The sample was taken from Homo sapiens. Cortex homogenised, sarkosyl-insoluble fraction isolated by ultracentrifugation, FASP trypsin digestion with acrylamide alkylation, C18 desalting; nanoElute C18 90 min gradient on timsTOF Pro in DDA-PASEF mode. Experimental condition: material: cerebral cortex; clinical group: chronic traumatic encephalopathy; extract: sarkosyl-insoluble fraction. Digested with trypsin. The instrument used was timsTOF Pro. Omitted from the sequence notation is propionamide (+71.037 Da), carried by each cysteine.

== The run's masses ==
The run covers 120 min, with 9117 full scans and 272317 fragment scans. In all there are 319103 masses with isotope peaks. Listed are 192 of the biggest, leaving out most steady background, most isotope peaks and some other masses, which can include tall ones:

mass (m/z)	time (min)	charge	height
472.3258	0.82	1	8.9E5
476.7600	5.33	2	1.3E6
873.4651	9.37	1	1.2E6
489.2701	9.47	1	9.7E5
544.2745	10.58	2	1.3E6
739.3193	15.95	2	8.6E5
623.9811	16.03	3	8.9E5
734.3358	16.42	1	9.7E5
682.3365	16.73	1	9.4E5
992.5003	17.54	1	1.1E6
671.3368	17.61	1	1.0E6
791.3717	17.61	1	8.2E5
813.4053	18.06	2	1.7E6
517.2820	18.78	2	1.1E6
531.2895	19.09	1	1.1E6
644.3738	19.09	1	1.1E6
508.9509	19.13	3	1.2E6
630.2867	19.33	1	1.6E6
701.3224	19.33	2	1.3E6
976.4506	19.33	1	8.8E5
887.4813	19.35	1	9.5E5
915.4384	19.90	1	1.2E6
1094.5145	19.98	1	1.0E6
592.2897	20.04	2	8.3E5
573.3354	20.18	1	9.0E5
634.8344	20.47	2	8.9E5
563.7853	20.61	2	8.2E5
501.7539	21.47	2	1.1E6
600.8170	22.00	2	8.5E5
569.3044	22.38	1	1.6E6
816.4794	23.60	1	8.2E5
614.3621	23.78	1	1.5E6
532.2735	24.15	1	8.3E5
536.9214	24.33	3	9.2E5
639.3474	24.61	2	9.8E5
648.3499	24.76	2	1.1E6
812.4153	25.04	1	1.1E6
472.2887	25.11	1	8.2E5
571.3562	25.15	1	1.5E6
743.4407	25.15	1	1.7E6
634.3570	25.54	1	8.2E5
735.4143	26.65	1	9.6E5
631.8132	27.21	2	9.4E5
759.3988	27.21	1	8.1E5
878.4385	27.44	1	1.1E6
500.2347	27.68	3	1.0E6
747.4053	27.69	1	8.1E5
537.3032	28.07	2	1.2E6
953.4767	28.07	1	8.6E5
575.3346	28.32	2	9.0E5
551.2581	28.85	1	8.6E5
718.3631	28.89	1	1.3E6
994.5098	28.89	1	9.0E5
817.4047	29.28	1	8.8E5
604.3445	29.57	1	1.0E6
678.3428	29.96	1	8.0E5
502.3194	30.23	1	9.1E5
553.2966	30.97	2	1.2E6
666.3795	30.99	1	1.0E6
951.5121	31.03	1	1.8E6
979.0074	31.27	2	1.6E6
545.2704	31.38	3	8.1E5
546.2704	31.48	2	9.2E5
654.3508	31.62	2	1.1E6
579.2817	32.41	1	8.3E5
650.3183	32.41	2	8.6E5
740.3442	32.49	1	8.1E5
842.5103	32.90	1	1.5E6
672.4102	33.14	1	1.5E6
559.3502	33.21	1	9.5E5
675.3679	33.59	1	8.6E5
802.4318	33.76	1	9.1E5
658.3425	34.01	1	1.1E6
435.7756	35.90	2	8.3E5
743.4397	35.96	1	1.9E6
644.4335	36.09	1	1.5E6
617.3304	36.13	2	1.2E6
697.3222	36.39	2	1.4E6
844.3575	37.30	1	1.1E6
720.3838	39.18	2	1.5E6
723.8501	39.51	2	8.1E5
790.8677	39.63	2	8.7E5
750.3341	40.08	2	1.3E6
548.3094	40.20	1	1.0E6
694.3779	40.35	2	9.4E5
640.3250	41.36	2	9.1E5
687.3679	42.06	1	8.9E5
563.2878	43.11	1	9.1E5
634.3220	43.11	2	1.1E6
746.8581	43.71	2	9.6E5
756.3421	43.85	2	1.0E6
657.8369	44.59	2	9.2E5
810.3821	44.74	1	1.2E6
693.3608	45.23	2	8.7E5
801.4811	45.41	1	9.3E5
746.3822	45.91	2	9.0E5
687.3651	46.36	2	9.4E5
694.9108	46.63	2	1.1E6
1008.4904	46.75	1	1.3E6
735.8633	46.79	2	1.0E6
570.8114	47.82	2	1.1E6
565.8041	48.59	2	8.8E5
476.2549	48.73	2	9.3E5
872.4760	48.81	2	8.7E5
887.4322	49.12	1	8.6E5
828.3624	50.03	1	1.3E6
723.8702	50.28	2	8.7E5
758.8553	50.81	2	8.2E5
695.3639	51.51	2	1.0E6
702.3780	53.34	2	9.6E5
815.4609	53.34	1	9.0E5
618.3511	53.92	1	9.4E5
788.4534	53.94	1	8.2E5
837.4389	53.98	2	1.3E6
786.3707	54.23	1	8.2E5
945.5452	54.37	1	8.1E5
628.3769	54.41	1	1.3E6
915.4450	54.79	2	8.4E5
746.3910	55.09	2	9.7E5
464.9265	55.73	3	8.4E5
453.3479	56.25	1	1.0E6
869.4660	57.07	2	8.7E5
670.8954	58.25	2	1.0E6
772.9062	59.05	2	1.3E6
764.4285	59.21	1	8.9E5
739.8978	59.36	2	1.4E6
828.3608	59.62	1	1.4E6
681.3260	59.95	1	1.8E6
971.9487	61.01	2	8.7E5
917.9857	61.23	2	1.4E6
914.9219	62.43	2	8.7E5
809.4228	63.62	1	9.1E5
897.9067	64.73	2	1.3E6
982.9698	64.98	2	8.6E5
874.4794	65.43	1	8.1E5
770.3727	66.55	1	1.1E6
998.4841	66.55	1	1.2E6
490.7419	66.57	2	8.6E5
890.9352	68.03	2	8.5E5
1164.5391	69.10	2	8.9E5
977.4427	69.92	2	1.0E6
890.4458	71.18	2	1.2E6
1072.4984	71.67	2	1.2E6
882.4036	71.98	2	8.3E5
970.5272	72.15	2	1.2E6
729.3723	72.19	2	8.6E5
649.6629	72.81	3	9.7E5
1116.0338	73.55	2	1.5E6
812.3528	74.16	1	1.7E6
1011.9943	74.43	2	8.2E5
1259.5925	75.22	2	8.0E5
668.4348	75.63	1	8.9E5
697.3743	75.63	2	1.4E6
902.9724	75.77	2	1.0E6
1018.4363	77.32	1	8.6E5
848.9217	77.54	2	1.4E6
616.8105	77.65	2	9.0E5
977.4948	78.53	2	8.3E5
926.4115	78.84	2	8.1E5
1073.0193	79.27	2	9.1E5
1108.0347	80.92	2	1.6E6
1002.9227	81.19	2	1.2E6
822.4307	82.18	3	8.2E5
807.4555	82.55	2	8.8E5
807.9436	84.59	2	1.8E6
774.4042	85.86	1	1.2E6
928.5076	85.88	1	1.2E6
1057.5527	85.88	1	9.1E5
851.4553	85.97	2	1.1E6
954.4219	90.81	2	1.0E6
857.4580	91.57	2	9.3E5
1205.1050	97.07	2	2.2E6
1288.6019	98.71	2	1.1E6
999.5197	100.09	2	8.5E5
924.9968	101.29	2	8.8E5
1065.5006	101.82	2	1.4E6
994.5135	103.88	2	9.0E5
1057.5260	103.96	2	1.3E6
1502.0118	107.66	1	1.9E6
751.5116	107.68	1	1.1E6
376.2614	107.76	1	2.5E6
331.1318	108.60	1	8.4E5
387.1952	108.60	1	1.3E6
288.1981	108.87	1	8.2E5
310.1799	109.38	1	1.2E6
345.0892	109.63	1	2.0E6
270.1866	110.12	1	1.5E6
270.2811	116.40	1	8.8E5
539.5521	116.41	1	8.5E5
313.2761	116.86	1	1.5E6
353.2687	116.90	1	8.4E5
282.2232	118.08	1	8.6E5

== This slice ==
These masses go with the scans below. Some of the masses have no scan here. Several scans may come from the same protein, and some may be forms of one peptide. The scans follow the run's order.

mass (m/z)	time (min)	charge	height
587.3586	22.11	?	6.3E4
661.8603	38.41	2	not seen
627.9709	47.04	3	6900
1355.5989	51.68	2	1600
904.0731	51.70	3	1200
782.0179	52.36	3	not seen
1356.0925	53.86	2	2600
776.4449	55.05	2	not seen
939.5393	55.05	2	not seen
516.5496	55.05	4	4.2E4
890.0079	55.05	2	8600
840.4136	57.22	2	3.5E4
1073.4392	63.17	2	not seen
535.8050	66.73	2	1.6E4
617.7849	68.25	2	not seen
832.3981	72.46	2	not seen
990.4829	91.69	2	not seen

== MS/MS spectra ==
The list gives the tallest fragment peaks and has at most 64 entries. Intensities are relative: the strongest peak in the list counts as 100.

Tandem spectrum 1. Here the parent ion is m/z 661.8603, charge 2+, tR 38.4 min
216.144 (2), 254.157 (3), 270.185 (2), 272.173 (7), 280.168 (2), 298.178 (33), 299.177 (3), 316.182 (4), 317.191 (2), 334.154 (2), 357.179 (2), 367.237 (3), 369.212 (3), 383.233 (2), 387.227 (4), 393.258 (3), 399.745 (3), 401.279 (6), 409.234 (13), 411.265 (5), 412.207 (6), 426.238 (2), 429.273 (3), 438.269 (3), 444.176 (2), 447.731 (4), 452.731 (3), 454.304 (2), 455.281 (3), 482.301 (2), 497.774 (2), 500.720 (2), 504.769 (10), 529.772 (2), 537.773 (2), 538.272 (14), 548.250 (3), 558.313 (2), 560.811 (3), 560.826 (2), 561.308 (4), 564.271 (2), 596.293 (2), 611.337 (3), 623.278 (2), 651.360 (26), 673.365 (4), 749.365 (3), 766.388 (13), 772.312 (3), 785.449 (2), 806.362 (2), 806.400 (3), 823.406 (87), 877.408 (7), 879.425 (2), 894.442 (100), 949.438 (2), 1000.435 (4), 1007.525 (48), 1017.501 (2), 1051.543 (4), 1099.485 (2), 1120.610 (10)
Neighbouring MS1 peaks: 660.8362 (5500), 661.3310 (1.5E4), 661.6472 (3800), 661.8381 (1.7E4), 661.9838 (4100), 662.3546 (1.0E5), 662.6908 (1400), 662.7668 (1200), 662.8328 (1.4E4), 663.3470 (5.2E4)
Call: TTLLAGDIEHPR 0.99
Source protein: Prolow-density lipoprotein receptor-related protein 1 (LRP1, Q07954)
What each peak is: y2 at 272.173, b3-H2O at 298.178, b3 at 316.182, int(LAGD) at 357.179, a4 at 401.279, y3 at 409.234, b4-H2O at 411.265, y7 2+ at 412.207, b4 at 429.273, y8 2+ at 447.731, b5-H2O at 482.301, y4 at 538.272, y10 2+ at 560.811, y11 2+ at 611.337, y5 at 651.360, y6-NH3 at 749.365, y6 at 766.388, b8 at 785.449, y7 at 823.406, y8-NH3 at 877.408, y8 at 894.442, y9 at 1007.525, b10 at 1051.543, y10 at 1120.610

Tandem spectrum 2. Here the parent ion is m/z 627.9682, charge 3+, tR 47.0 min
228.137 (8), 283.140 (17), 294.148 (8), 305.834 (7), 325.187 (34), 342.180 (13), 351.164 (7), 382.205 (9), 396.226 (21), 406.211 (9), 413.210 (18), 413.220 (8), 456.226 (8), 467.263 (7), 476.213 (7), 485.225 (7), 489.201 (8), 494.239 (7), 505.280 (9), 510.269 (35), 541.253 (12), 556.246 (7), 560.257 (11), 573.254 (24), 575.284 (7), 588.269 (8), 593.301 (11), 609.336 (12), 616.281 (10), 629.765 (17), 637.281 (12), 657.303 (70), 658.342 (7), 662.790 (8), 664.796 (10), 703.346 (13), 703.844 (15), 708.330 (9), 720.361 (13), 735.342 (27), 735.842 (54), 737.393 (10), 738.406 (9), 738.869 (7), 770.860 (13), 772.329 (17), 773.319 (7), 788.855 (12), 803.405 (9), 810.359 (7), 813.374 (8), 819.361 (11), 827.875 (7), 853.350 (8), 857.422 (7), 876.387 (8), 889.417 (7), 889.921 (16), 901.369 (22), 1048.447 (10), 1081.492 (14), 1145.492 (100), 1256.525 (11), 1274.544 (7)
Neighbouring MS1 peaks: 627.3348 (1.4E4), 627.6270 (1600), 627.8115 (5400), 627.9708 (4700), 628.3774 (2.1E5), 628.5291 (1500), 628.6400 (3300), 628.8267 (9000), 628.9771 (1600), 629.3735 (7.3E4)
Call: NLNAPVQPFEDPEHM(ox)K 0.99
Source protein: Prolow-density lipoprotein receptor-related protein 1 (LRP1, Q07954)
What each peak is: b2 at 228.137, int(NAP) at 283.140, y2 at 294.148, int(PVQ) at 325.187, b3 at 342.180, int(LNAP) at 396.226, b4 at 413.210, int(PFED) at 489.201, b5 at 510.269, y9-CH4SO 2+ at 541.253, y4 at 560.257, y9 2+ at 573.254, y5-CH4SO at 593.301, b6 at 609.336, y10 2+ at 637.281, y5 at 657.303, y12-CH4SO 2+ at 703.346, y12-CH4SO 2+ M+1 at 703.844, y6-CH4SO at 708.330, b7-NH3 at 720.361, y12 2+ at 735.342, b7 at 737.393, y13 2+ at 770.860, y6 at 772.329, y14-NH3 2+ at 819.361, y14 2+ at 827.875, y7 at 901.369, y8 at 1048.447, y9-CH4SO at 1081.492, y9 at 1145.492, y10-NH3 at 1256.525

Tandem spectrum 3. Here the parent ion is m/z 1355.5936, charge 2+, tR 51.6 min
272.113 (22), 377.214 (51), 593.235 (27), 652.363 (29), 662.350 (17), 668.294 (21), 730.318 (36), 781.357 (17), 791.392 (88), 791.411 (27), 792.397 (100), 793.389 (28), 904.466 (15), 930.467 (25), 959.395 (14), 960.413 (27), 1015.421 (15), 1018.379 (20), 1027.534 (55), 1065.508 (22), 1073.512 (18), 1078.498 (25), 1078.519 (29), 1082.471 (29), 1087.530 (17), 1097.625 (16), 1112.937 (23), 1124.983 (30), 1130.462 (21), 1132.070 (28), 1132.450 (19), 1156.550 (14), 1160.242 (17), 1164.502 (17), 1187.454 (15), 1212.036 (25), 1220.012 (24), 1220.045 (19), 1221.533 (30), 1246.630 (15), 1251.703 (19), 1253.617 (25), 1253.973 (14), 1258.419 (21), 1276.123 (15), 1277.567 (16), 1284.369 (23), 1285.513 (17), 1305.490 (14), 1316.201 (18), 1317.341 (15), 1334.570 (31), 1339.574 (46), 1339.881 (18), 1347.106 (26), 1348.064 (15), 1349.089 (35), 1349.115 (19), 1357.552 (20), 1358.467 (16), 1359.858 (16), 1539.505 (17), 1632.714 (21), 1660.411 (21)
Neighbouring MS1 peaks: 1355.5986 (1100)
Call: GTNPCSVNNGDCSQLCLPTSETTR 0.90
Source protein: Prolow-density lipoprotein receptor-related protein 1 (LRP1, Q07954)
What each peak is: y3 at 377.214, b7 at 730.318, y7 at 791.392, y8 at 904.466, b10 at 1015.421, y9 at 1078.519, b11 at 1130.462, prec-NH3 2+ at 1347.106

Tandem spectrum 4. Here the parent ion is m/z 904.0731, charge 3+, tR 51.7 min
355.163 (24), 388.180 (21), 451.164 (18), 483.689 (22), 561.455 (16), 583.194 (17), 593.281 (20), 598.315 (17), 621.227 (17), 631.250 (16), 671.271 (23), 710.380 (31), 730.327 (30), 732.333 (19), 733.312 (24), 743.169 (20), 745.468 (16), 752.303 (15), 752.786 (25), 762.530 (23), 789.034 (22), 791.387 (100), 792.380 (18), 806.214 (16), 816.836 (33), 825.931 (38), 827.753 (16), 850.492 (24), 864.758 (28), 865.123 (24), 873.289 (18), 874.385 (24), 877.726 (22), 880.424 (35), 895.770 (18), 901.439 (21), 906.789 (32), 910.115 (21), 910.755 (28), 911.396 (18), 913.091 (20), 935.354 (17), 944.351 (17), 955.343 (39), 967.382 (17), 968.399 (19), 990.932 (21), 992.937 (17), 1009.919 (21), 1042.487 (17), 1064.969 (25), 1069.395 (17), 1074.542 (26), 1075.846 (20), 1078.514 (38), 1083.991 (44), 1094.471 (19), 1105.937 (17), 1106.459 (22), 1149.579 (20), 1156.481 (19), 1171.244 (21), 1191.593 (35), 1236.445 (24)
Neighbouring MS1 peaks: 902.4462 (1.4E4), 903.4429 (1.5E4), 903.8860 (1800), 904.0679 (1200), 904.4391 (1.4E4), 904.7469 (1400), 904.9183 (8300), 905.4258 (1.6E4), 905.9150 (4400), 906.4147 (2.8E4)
The same neutral mass as scan 3, at another charge and at about the same time. The peaks in common include scan 3's b7, y7 and y9.
Call: GTNPCSVNNGDCSQLCLPTSETTR 0.90
Source protein: Prolow-density lipoprotein receptor-related protein 1 (LRP1, Q07954)
What each peak is: y5 at 593.281, b6 at 631.250, b7 at 730.327, y7 at 791.387, y17 2+ at 990.932, y9 at 1078.514, y19 2+ at 1083.991, y10 at 1191.593

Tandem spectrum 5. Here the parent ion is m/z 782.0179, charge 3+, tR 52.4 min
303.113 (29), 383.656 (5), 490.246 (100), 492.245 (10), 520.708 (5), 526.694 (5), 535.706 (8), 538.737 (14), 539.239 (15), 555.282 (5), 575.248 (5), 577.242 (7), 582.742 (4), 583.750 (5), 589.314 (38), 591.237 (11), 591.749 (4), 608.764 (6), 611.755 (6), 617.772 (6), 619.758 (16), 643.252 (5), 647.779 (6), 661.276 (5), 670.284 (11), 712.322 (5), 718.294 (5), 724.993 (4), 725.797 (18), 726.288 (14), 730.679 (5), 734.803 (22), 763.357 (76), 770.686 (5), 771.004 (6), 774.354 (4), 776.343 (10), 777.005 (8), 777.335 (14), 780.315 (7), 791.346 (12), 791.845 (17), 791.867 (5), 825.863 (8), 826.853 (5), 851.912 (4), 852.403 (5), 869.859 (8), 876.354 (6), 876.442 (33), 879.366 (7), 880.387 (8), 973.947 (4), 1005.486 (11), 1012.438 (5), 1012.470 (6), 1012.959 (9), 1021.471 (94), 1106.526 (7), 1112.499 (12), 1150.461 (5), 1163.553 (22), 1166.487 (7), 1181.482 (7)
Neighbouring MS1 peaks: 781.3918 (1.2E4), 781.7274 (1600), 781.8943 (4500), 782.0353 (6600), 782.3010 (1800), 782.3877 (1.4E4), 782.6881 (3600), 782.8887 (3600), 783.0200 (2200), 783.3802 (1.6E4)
Call: CQPNEHNCLGTELCVPMSR 0.99
Source protein: Prolow-density lipoprotein receptor-related protein 1 (LRP1, Q07954)
What each peak is: b2 at 303.113, y4 at 490.246, int(HNCL) at 539.239, b9-NH3 2+ at 582.742, y5 at 589.314, b9 2+ at 591.237, b10 2+ at 619.758, b5 at 643.252, b11-H2O 2+ at 661.276, b11 2+ at 670.284, b12-H2O 2+ at 725.797, b12-NH3 2+ at 726.288, b12 2+ at 734.803, y6 at 763.357, y13-NH3 2+ at 774.354, prec-NH3 3+ at 776.343, b6 at 780.315, b13 2+ at 791.346, b13 2+ M+1 at 791.845, b14-NH3 2+ at 869.859, b7-H2O at 876.354, y7 at 876.442, y8 at 1005.486, y17-H2O 2+ at 1012.470, y17-NH3 2+ at 1012.959, y17 2+ at 1021.471, y9 at 1106.526, y10 at 1163.553, b9 at 1181.482

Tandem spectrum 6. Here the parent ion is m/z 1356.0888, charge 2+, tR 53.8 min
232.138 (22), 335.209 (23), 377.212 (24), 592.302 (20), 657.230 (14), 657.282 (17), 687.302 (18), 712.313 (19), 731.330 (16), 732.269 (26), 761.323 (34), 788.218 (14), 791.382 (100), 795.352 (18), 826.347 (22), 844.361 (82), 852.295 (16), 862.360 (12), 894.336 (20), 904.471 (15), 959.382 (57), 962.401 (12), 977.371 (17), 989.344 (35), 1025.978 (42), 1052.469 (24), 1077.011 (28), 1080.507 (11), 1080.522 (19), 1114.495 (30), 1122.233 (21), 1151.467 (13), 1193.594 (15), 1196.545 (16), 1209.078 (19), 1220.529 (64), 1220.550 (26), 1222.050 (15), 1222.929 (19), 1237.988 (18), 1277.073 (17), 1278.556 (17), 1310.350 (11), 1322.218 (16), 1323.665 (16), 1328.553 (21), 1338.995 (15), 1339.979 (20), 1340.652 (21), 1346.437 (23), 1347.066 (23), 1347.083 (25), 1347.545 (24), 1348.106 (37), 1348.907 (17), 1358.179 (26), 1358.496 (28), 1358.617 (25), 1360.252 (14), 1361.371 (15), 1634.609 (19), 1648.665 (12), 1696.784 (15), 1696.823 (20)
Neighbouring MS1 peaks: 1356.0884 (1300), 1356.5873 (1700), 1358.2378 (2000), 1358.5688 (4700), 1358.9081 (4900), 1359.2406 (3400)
Call: GTNPCSVNN(deam)GDCSQLCLPTSETTR 0.45
Source protein: Prolow-density lipoprotein receptor-related protein 1 (LRP1, Q07954), if the peptide is right
What each peak is: y3 at 377.212, b7-H2O at 712.313, y7 at 791.382, b8-H2O at 826.347, b8 at 844.361, y8 at 904.471, b9 at 959.382, y22 2+ at 1277.073, prec-H2O 2+ at 1347.083

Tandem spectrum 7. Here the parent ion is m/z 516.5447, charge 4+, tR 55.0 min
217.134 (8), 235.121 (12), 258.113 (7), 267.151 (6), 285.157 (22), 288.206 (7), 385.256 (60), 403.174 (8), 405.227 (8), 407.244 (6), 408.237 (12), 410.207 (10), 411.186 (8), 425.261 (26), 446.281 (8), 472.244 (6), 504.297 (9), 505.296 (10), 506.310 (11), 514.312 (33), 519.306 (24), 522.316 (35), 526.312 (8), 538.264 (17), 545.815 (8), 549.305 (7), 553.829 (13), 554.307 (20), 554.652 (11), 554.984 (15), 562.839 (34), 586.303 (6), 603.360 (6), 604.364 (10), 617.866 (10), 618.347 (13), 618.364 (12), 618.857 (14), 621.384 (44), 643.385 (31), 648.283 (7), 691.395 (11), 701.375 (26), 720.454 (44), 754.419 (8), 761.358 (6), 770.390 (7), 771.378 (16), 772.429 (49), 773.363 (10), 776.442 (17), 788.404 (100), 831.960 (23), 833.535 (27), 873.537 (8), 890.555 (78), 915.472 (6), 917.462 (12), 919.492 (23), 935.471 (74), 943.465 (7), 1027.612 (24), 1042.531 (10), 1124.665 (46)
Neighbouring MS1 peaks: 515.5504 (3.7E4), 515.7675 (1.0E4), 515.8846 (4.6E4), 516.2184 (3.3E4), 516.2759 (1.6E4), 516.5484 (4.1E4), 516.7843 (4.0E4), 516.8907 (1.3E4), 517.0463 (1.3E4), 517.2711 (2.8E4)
Call: NAVVQGLEQPHGLVVHPLR 0.99
Source protein: Prolow-density lipoprotein receptor-related protein 1 (LRP1, Q07954)
What each peak is: int(PH) at 235.121, b3 at 285.157, y2 at 288.206, y3 at 385.256, int(PHGL) at 405.227, int(HGLV) at 407.244, int(PHGLV) at 504.297, y9 2+ at 514.312, y4 at 522.316, y10 2+ at 562.839, int(PHGLVV) at 603.360, y5-NH3 at 604.364, y5 at 621.384, y12 2+ at 691.395, y6 at 720.454, y14 2+ at 776.442, y15-NH3 2+ at 831.960, y7 at 833.535, y8-NH3 at 873.537, y8 at 890.555, y9 at 1027.612, y10 at 1124.665

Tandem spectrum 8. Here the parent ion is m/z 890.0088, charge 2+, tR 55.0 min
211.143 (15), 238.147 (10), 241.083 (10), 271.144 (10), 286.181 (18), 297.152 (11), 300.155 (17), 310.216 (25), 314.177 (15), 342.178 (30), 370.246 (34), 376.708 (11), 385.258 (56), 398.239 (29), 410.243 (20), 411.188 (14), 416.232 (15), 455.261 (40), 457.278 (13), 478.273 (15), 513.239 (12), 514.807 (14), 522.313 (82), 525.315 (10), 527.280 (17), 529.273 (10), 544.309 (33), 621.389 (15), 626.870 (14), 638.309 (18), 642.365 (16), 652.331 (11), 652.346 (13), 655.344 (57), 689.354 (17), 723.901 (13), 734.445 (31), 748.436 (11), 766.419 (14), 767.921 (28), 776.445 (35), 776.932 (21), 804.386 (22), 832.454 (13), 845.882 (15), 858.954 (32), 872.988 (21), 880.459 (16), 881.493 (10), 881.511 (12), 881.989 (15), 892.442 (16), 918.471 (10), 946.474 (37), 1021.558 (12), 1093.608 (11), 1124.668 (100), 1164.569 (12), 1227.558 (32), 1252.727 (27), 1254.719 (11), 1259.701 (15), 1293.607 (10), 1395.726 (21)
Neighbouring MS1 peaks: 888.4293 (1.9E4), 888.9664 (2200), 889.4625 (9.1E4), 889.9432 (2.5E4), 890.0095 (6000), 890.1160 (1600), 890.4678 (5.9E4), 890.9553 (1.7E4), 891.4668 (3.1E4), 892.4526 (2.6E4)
Relative to scan 7, this peptide measures about 284.15 Da lighter. Recurring here: that scan's y3, y4, y5, y10 and y14 2+.
Call: VQGLEQPHGLVVHPLR 0.99
Source protein: Prolow-density lipoprotein receptor-related protein 1 (LRP1, Q07954)
What each peak is: int(GLE) at 300.155, a4 at 370.246, y3 at 385.258, b4 at 398.239, y4 at 522.313, b5 at 527.280, y5 at 621.389, y11 2+ at 626.870, b6-NH3 at 638.309, b6 at 655.344, b13-NH3 2+ at 689.354, y14-NH3 2+ at 767.921, y14 2+ at 776.445, prec-NH3 2+ at 881.493, prec-NH3 2+ M+1 at 881.989, b9 at 946.474, y10 at 1124.668, y11 at 1252.727

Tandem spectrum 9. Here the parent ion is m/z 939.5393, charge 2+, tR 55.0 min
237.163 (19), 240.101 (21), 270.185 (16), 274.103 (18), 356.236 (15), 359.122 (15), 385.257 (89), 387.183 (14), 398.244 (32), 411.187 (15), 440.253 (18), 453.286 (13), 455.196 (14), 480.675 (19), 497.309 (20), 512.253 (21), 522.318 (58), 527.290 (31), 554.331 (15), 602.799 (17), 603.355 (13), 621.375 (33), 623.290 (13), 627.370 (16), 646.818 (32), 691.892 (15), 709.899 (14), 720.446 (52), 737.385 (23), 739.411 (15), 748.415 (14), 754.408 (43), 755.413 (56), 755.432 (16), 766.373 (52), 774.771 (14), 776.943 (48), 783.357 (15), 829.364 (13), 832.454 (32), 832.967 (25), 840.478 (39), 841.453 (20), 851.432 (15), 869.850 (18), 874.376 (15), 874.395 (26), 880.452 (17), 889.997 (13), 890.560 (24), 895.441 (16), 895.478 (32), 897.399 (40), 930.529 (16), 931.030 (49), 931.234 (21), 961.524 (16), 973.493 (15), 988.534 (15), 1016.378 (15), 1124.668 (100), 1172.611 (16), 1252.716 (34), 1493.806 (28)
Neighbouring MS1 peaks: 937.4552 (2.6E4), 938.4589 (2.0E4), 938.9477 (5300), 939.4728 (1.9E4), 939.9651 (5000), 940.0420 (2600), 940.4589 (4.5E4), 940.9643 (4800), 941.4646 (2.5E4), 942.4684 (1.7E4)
Compared with scan 8, the neutral mass is about 99.06 Da heavier. Shared peaks include scan 8's y3, y4, y5, y10 and y11. Shifted by that mass: scan 8's b4 to 497.309 (b5 here), b6 to 754.408 (b7 here).
Call: VVQGLEQPHGLVVHPLR 0.99
Source protein: Prolow-density lipoprotein receptor-related protein 1 (LRP1, Q07954)
What each peak is: y3 at 385.257, b5 at 497.309, y4 at 522.318, y10-NH3 2+ at 554.331, y5 at 621.375, y6 at 720.446, b7-NH3 at 737.385, y13-NH3 2+ at 739.411, b7 at 754.408, y15 2+ at 840.478, y16 2+ at 889.997, y8 at 890.560, prec-H2O 2+ at 930.529, prec-NH3 2+ at 931.030, b9 at 988.534, y10 at 1124.668, y11 at 1252.716, b14 at 1493.806

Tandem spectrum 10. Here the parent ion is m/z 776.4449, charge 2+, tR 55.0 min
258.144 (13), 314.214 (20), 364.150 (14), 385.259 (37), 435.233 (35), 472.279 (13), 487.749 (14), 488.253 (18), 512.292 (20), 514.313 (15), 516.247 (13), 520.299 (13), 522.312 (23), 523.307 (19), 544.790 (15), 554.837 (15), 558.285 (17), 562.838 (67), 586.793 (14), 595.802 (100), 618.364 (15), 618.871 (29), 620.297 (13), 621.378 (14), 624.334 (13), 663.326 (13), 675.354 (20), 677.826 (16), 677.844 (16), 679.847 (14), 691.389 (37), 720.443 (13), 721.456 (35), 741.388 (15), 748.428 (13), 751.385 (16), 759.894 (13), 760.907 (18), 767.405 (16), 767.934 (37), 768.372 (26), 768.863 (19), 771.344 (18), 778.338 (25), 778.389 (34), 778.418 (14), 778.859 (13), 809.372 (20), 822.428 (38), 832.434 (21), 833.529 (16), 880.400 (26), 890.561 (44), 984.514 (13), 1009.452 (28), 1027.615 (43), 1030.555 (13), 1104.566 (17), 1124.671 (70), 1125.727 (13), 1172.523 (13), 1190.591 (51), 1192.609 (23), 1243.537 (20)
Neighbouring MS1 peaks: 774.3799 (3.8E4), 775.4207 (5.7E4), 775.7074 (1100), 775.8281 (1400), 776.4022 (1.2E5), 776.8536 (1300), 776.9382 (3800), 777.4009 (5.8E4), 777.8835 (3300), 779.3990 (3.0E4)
Against scan 8, this peptide measures about 227.13 Da lighter. Recurring here: that scan's y3, y4, y5 and y10.
Call: GLEQPHGLVVHPLR 0.99
Source protein: Prolow-density lipoprotein receptor-related protein 1 (LRP1, Q07954)
What each peak is: y3 at 385.259, y9 2+ at 514.313, y4 at 522.312, y10 2+ at 562.838, y11-NH3 2+ at 618.364, y5 at 621.378, b12-NH3 2+ at 624.334, y12 2+ at 691.389, y6 at 720.443, prec-NH3 2+ at 767.934, b8 at 832.434, y7 at 833.529, y8 at 890.561, y9 at 1027.615, b10 at 1030.555, y10 at 1124.671

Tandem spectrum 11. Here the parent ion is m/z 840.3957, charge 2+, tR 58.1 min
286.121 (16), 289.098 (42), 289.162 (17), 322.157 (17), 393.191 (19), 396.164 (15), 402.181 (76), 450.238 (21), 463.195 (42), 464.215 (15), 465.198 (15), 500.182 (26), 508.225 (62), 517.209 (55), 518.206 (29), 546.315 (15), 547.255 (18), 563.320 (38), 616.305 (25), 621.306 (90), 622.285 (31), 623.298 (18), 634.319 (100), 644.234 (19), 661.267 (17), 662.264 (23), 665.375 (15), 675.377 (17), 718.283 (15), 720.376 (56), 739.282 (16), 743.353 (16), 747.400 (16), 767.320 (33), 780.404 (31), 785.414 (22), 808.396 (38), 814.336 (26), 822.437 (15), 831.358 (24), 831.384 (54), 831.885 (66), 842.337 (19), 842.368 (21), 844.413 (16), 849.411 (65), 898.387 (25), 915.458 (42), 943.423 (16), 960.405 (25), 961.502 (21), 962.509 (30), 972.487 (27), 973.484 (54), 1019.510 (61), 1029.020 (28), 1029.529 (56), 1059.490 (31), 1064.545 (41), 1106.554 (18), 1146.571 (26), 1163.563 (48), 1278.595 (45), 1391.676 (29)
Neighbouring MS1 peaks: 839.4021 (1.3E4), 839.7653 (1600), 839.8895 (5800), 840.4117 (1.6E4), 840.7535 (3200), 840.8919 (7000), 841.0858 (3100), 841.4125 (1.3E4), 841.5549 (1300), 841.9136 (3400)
Call: CNLDGSGLEVIDAM(ox)R 0.99
Source protein: Prolow-density lipoprotein receptor-related protein 1 (LRP1, Q07954)
What each peak is: b2 at 289.098, y2 at 322.157, y3 at 393.191, b3 at 402.181, b4-NH3 at 500.182, y4 at 508.225, b4 at 517.209, y5 at 621.306, b6-NH3 at 644.234, b6 at 661.267, b7 at 718.283, y6 at 720.376, y7-CH4SO at 785.414, prec-CH4SO 2+ at 808.396, b8-NH3 at 814.336, b8 at 831.358, prec-H2O 2+ at 831.384, prec-NH3 2+ at 831.885, y7 at 849.411, b9 at 960.405, y8 at 962.509, y9 at 1019.510, b10 at 1059.490, y10 at 1106.554, y11 at 1163.563, y12 at 1278.595, y13 at 1391.676

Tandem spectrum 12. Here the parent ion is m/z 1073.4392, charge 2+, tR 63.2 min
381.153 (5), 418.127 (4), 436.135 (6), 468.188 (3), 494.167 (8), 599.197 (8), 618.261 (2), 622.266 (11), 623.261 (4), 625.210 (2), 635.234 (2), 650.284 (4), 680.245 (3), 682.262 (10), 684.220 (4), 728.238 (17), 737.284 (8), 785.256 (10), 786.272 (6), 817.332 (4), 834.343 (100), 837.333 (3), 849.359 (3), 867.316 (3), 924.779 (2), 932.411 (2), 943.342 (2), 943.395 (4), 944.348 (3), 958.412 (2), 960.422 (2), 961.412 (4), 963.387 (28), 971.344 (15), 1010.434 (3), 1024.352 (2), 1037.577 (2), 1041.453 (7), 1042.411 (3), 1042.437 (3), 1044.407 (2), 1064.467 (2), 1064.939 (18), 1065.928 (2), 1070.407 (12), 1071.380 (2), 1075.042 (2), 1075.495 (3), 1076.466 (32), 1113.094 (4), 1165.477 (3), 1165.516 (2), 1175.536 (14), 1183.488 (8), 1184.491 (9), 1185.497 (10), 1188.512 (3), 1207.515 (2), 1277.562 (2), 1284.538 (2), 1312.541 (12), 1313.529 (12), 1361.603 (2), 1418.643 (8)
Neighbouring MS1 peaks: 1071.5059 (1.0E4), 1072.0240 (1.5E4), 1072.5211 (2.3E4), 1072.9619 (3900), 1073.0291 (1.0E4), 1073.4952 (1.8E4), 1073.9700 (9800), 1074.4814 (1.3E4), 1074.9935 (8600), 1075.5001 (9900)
Call: CSCYEGWVLEPDGESCR 0.99
Source protein: Prolow-density lipoprotein receptor-related protein 1 (LRP1, Q07954)
What each peak is: b3-H2O at 418.127, b3 at 436.135, b4 at 599.197, y5 at 622.266, b5 at 728.238, y6 at 737.284, b6 at 785.256, y7 at 834.343, a7 at 943.342, y8 at 963.387, b7 at 971.344, a8 at 1042.411, prec-NH3 2+ at 1064.939, b8 at 1070.407, y9 at 1076.466, b9-H2O at 1165.477, y10 at 1175.536, b9 at 1183.488, b9 M+1 at 1184.491, b9 M+2 at 1185.497, a10 at 1284.538, b10 at 1312.541, y11 at 1361.603, y12 at 1418.643

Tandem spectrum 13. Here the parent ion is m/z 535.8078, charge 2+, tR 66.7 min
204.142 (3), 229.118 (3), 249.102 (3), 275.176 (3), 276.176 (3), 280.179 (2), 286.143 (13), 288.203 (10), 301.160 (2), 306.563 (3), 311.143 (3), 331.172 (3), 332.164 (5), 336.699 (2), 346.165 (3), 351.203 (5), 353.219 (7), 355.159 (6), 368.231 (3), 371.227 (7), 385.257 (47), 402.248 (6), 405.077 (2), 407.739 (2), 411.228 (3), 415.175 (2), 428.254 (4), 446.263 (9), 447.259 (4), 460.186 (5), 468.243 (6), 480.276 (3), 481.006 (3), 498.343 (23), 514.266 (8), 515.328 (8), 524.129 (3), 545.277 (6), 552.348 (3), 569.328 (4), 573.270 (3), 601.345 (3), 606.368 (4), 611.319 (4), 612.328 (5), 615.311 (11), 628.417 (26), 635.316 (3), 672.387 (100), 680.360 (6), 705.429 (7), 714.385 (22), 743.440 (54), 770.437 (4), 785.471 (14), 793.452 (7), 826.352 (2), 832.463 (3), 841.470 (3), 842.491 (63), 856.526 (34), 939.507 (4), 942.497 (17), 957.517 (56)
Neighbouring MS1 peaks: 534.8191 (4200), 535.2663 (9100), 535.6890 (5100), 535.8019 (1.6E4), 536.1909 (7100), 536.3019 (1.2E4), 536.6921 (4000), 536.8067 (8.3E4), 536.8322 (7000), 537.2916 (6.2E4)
Call: LDGLCIPLR 0.99
Source protein: Prolow-density lipoprotein receptor-related protein 1 (LRP1, Q07954)
What each peak is: b2 at 229.118, b3 at 286.143, y2 at 288.203, y5 2+ at 336.699, y3-NH3 at 368.231, y3 at 385.257, int(DGLC) at 460.186, y4 at 498.343, a5 at 545.277, b5 at 573.270, y5 at 672.387, y6 at 785.471, y7 at 842.491, y8-H2O at 939.507, y8 at 957.517

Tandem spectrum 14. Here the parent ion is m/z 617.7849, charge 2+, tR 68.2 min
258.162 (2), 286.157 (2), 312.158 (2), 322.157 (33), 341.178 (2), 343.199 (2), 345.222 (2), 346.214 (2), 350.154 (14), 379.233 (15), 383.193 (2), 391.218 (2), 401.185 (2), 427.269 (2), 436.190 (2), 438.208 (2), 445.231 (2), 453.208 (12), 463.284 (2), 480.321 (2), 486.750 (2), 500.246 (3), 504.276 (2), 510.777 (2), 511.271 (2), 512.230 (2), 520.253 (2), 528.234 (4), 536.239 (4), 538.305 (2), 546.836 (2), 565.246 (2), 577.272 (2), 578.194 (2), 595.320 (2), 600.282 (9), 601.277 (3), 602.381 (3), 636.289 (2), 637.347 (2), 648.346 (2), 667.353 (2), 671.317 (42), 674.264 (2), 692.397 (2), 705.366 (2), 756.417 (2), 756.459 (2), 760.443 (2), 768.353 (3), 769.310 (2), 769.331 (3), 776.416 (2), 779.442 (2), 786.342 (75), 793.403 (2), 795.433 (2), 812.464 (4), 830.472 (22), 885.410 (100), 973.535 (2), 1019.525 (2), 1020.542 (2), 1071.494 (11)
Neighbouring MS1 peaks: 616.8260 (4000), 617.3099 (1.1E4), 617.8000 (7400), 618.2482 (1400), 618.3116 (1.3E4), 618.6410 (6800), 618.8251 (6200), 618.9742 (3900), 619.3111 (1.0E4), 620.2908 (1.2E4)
Call: YWVDAFYDR 0.99
Source protein: Prolow-density lipoprotein receptor-related protein 1 (LRP1, Q07954)
What each peak is: int(WV-CO) at 258.162, int(WV) at 286.157, a2 at 322.157, b2 at 350.154, int(WVD) at 401.185, y3-NH3 at 436.190, y3 at 453.208, y8 2+ at 536.239, y4 at 600.282, y5 at 671.317, y6-NH3 at 769.310, y6 at 786.342, y7 at 885.410, y8 at 1071.494

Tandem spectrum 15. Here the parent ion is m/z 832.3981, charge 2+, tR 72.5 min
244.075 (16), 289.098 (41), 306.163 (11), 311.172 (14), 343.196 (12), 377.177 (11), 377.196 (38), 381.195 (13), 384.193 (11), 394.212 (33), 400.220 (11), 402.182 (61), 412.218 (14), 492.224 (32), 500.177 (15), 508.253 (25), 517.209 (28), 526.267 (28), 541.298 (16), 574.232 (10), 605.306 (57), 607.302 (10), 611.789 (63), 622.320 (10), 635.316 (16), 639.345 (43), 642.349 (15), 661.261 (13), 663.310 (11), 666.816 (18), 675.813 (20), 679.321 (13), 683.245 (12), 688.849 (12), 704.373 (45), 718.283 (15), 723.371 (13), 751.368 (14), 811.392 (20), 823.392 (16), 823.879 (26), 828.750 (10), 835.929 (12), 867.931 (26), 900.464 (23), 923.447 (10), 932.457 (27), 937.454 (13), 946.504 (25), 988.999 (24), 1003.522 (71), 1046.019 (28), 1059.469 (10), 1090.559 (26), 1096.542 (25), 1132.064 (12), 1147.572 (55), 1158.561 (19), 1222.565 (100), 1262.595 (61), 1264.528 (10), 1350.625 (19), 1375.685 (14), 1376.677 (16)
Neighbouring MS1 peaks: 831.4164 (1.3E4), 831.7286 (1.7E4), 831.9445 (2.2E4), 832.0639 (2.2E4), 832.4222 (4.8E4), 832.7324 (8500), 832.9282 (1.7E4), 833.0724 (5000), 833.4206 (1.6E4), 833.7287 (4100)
Compared with scan 11, the neutral mass is about 16.00 Da lighter. Shared peaks include scan 11's b2, b3, b4, b6, b7 and b10. Moved by the same mass: that scan's y2 to 306.163, y3 to 377.196, y4 to 492.224, y5 to 605.306, y6 to 704.373.
Call: CNLDGSGLEVIDAMR 0.99
Source protein: Prolow-density lipoprotein receptor-related protein 1 (LRP1, Q07954)
What each peak is: b2 at 289.098, y2 at 306.163, y3 at 377.196, b3 at 402.182, y4 at 492.224, b4-NH3 at 500.177, b4 at 517.209, b5 at 574.232, y5 at 605.306, b6 at 661.261, y6 at 704.373, b7 at 718.283, prec-H2O 2+ at 823.392, prec-NH3 2+ at 823.879, y8 at 946.504, y9 at 1003.522, b10 at 1059.469, y10 at 1090.559, y11 at 1147.572, y12 at 1262.595, y13 at 1375.685, y13 M+1 at 1376.677

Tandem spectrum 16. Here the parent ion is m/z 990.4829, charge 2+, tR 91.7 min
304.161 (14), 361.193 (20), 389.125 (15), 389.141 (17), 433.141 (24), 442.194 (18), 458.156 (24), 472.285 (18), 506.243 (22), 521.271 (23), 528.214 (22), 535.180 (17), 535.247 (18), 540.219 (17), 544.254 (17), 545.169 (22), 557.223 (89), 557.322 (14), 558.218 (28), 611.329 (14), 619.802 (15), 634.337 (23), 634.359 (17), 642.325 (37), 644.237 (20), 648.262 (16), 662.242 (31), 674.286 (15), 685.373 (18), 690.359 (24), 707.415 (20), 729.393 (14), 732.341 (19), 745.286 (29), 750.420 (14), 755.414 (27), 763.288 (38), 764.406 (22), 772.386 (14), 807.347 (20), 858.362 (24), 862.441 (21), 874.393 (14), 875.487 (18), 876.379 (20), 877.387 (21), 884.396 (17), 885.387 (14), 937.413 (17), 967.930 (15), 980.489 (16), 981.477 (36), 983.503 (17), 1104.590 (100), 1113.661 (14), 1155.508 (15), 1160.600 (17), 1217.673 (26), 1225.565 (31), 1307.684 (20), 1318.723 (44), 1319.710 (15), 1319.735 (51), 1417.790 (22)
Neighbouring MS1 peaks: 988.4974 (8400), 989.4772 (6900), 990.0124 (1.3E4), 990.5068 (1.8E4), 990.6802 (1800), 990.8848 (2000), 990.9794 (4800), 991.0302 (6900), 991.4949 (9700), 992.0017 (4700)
Call: N(deam)GDTCVTLLDLELYNPK 0.90
Source protein: Prolow-density lipoprotein receptor-related protein 1 (LRP1, Q07954)
What each peak is: b4 at 389.125, y4 at 521.271, b5-H2O at 545.169, y5 at 634.359, b6-H2O at 644.237, b6 at 662.242, b7-H2O at 745.286, b7 at 763.288, b8-H2O at 858.362, b8 at 876.379, b8 M+1 at 877.387, prec-H2O 2+ at 981.477, y9 at 1104.590, y10 at 1217.673, y11 at 1318.723, y11 M+1 at 1319.735, y12 at 1417.790

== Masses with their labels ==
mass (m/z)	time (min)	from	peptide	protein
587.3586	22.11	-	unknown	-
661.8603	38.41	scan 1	TTLLAGDIEHPR	LRP1
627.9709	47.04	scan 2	NLNAPVQPFEDPEHM(ox)K	LRP1
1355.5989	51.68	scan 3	GTNPCSVNNGDCSQLCLPTSETTR	LRP1
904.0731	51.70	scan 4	GTNPCSVNNGDCSQLCLPTSETTR	LRP1
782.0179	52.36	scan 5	CQPNEHNCLGTELCVPMSR	LRP1
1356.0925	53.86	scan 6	GTNPCSVNN(deam)GDCSQLCLPTSETTR (only a guess)	LRP1, if the peptide is right
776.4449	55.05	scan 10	GLEQPHGLVVHPLR	LRP1
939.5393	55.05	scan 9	VVQGLEQPHGLVVHPLR	LRP1
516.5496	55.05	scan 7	NAVVQGLEQPHGLVVHPLR	LRP1
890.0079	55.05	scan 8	VQGLEQPHGLVVHPLR	LRP1
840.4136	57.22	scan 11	CNLDGSGLEVIDAM(ox)R	LRP1
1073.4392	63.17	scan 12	CSCYEGWVLEPDGESCR	LRP1
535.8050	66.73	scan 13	LDGLCIPLR	LRP1
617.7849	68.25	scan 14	YWVDAFYDR	LRP1
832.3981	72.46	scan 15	CNLDGSGLEVIDAMR	LRP1
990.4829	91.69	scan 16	N(deam)GDTCVTLLDLELYNPK	LRP1

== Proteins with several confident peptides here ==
- Scans 1, 2, 3, 4, 5, 7, 8, 9, 10, 11, 12, 13, 14, 15 and 16: 13 peptides of Prolow-density lipoprotein receptor-related protein 1 (LRP1, Q07954). These scans cover residues 72-90, 310-326, 714-722, 1071-1079, 1246-1262, 1379-1390, 1695-1713, 1769-1783, 1846-1869 and 2219-2234 of its 4544 residues. Scan 6 may belong here too.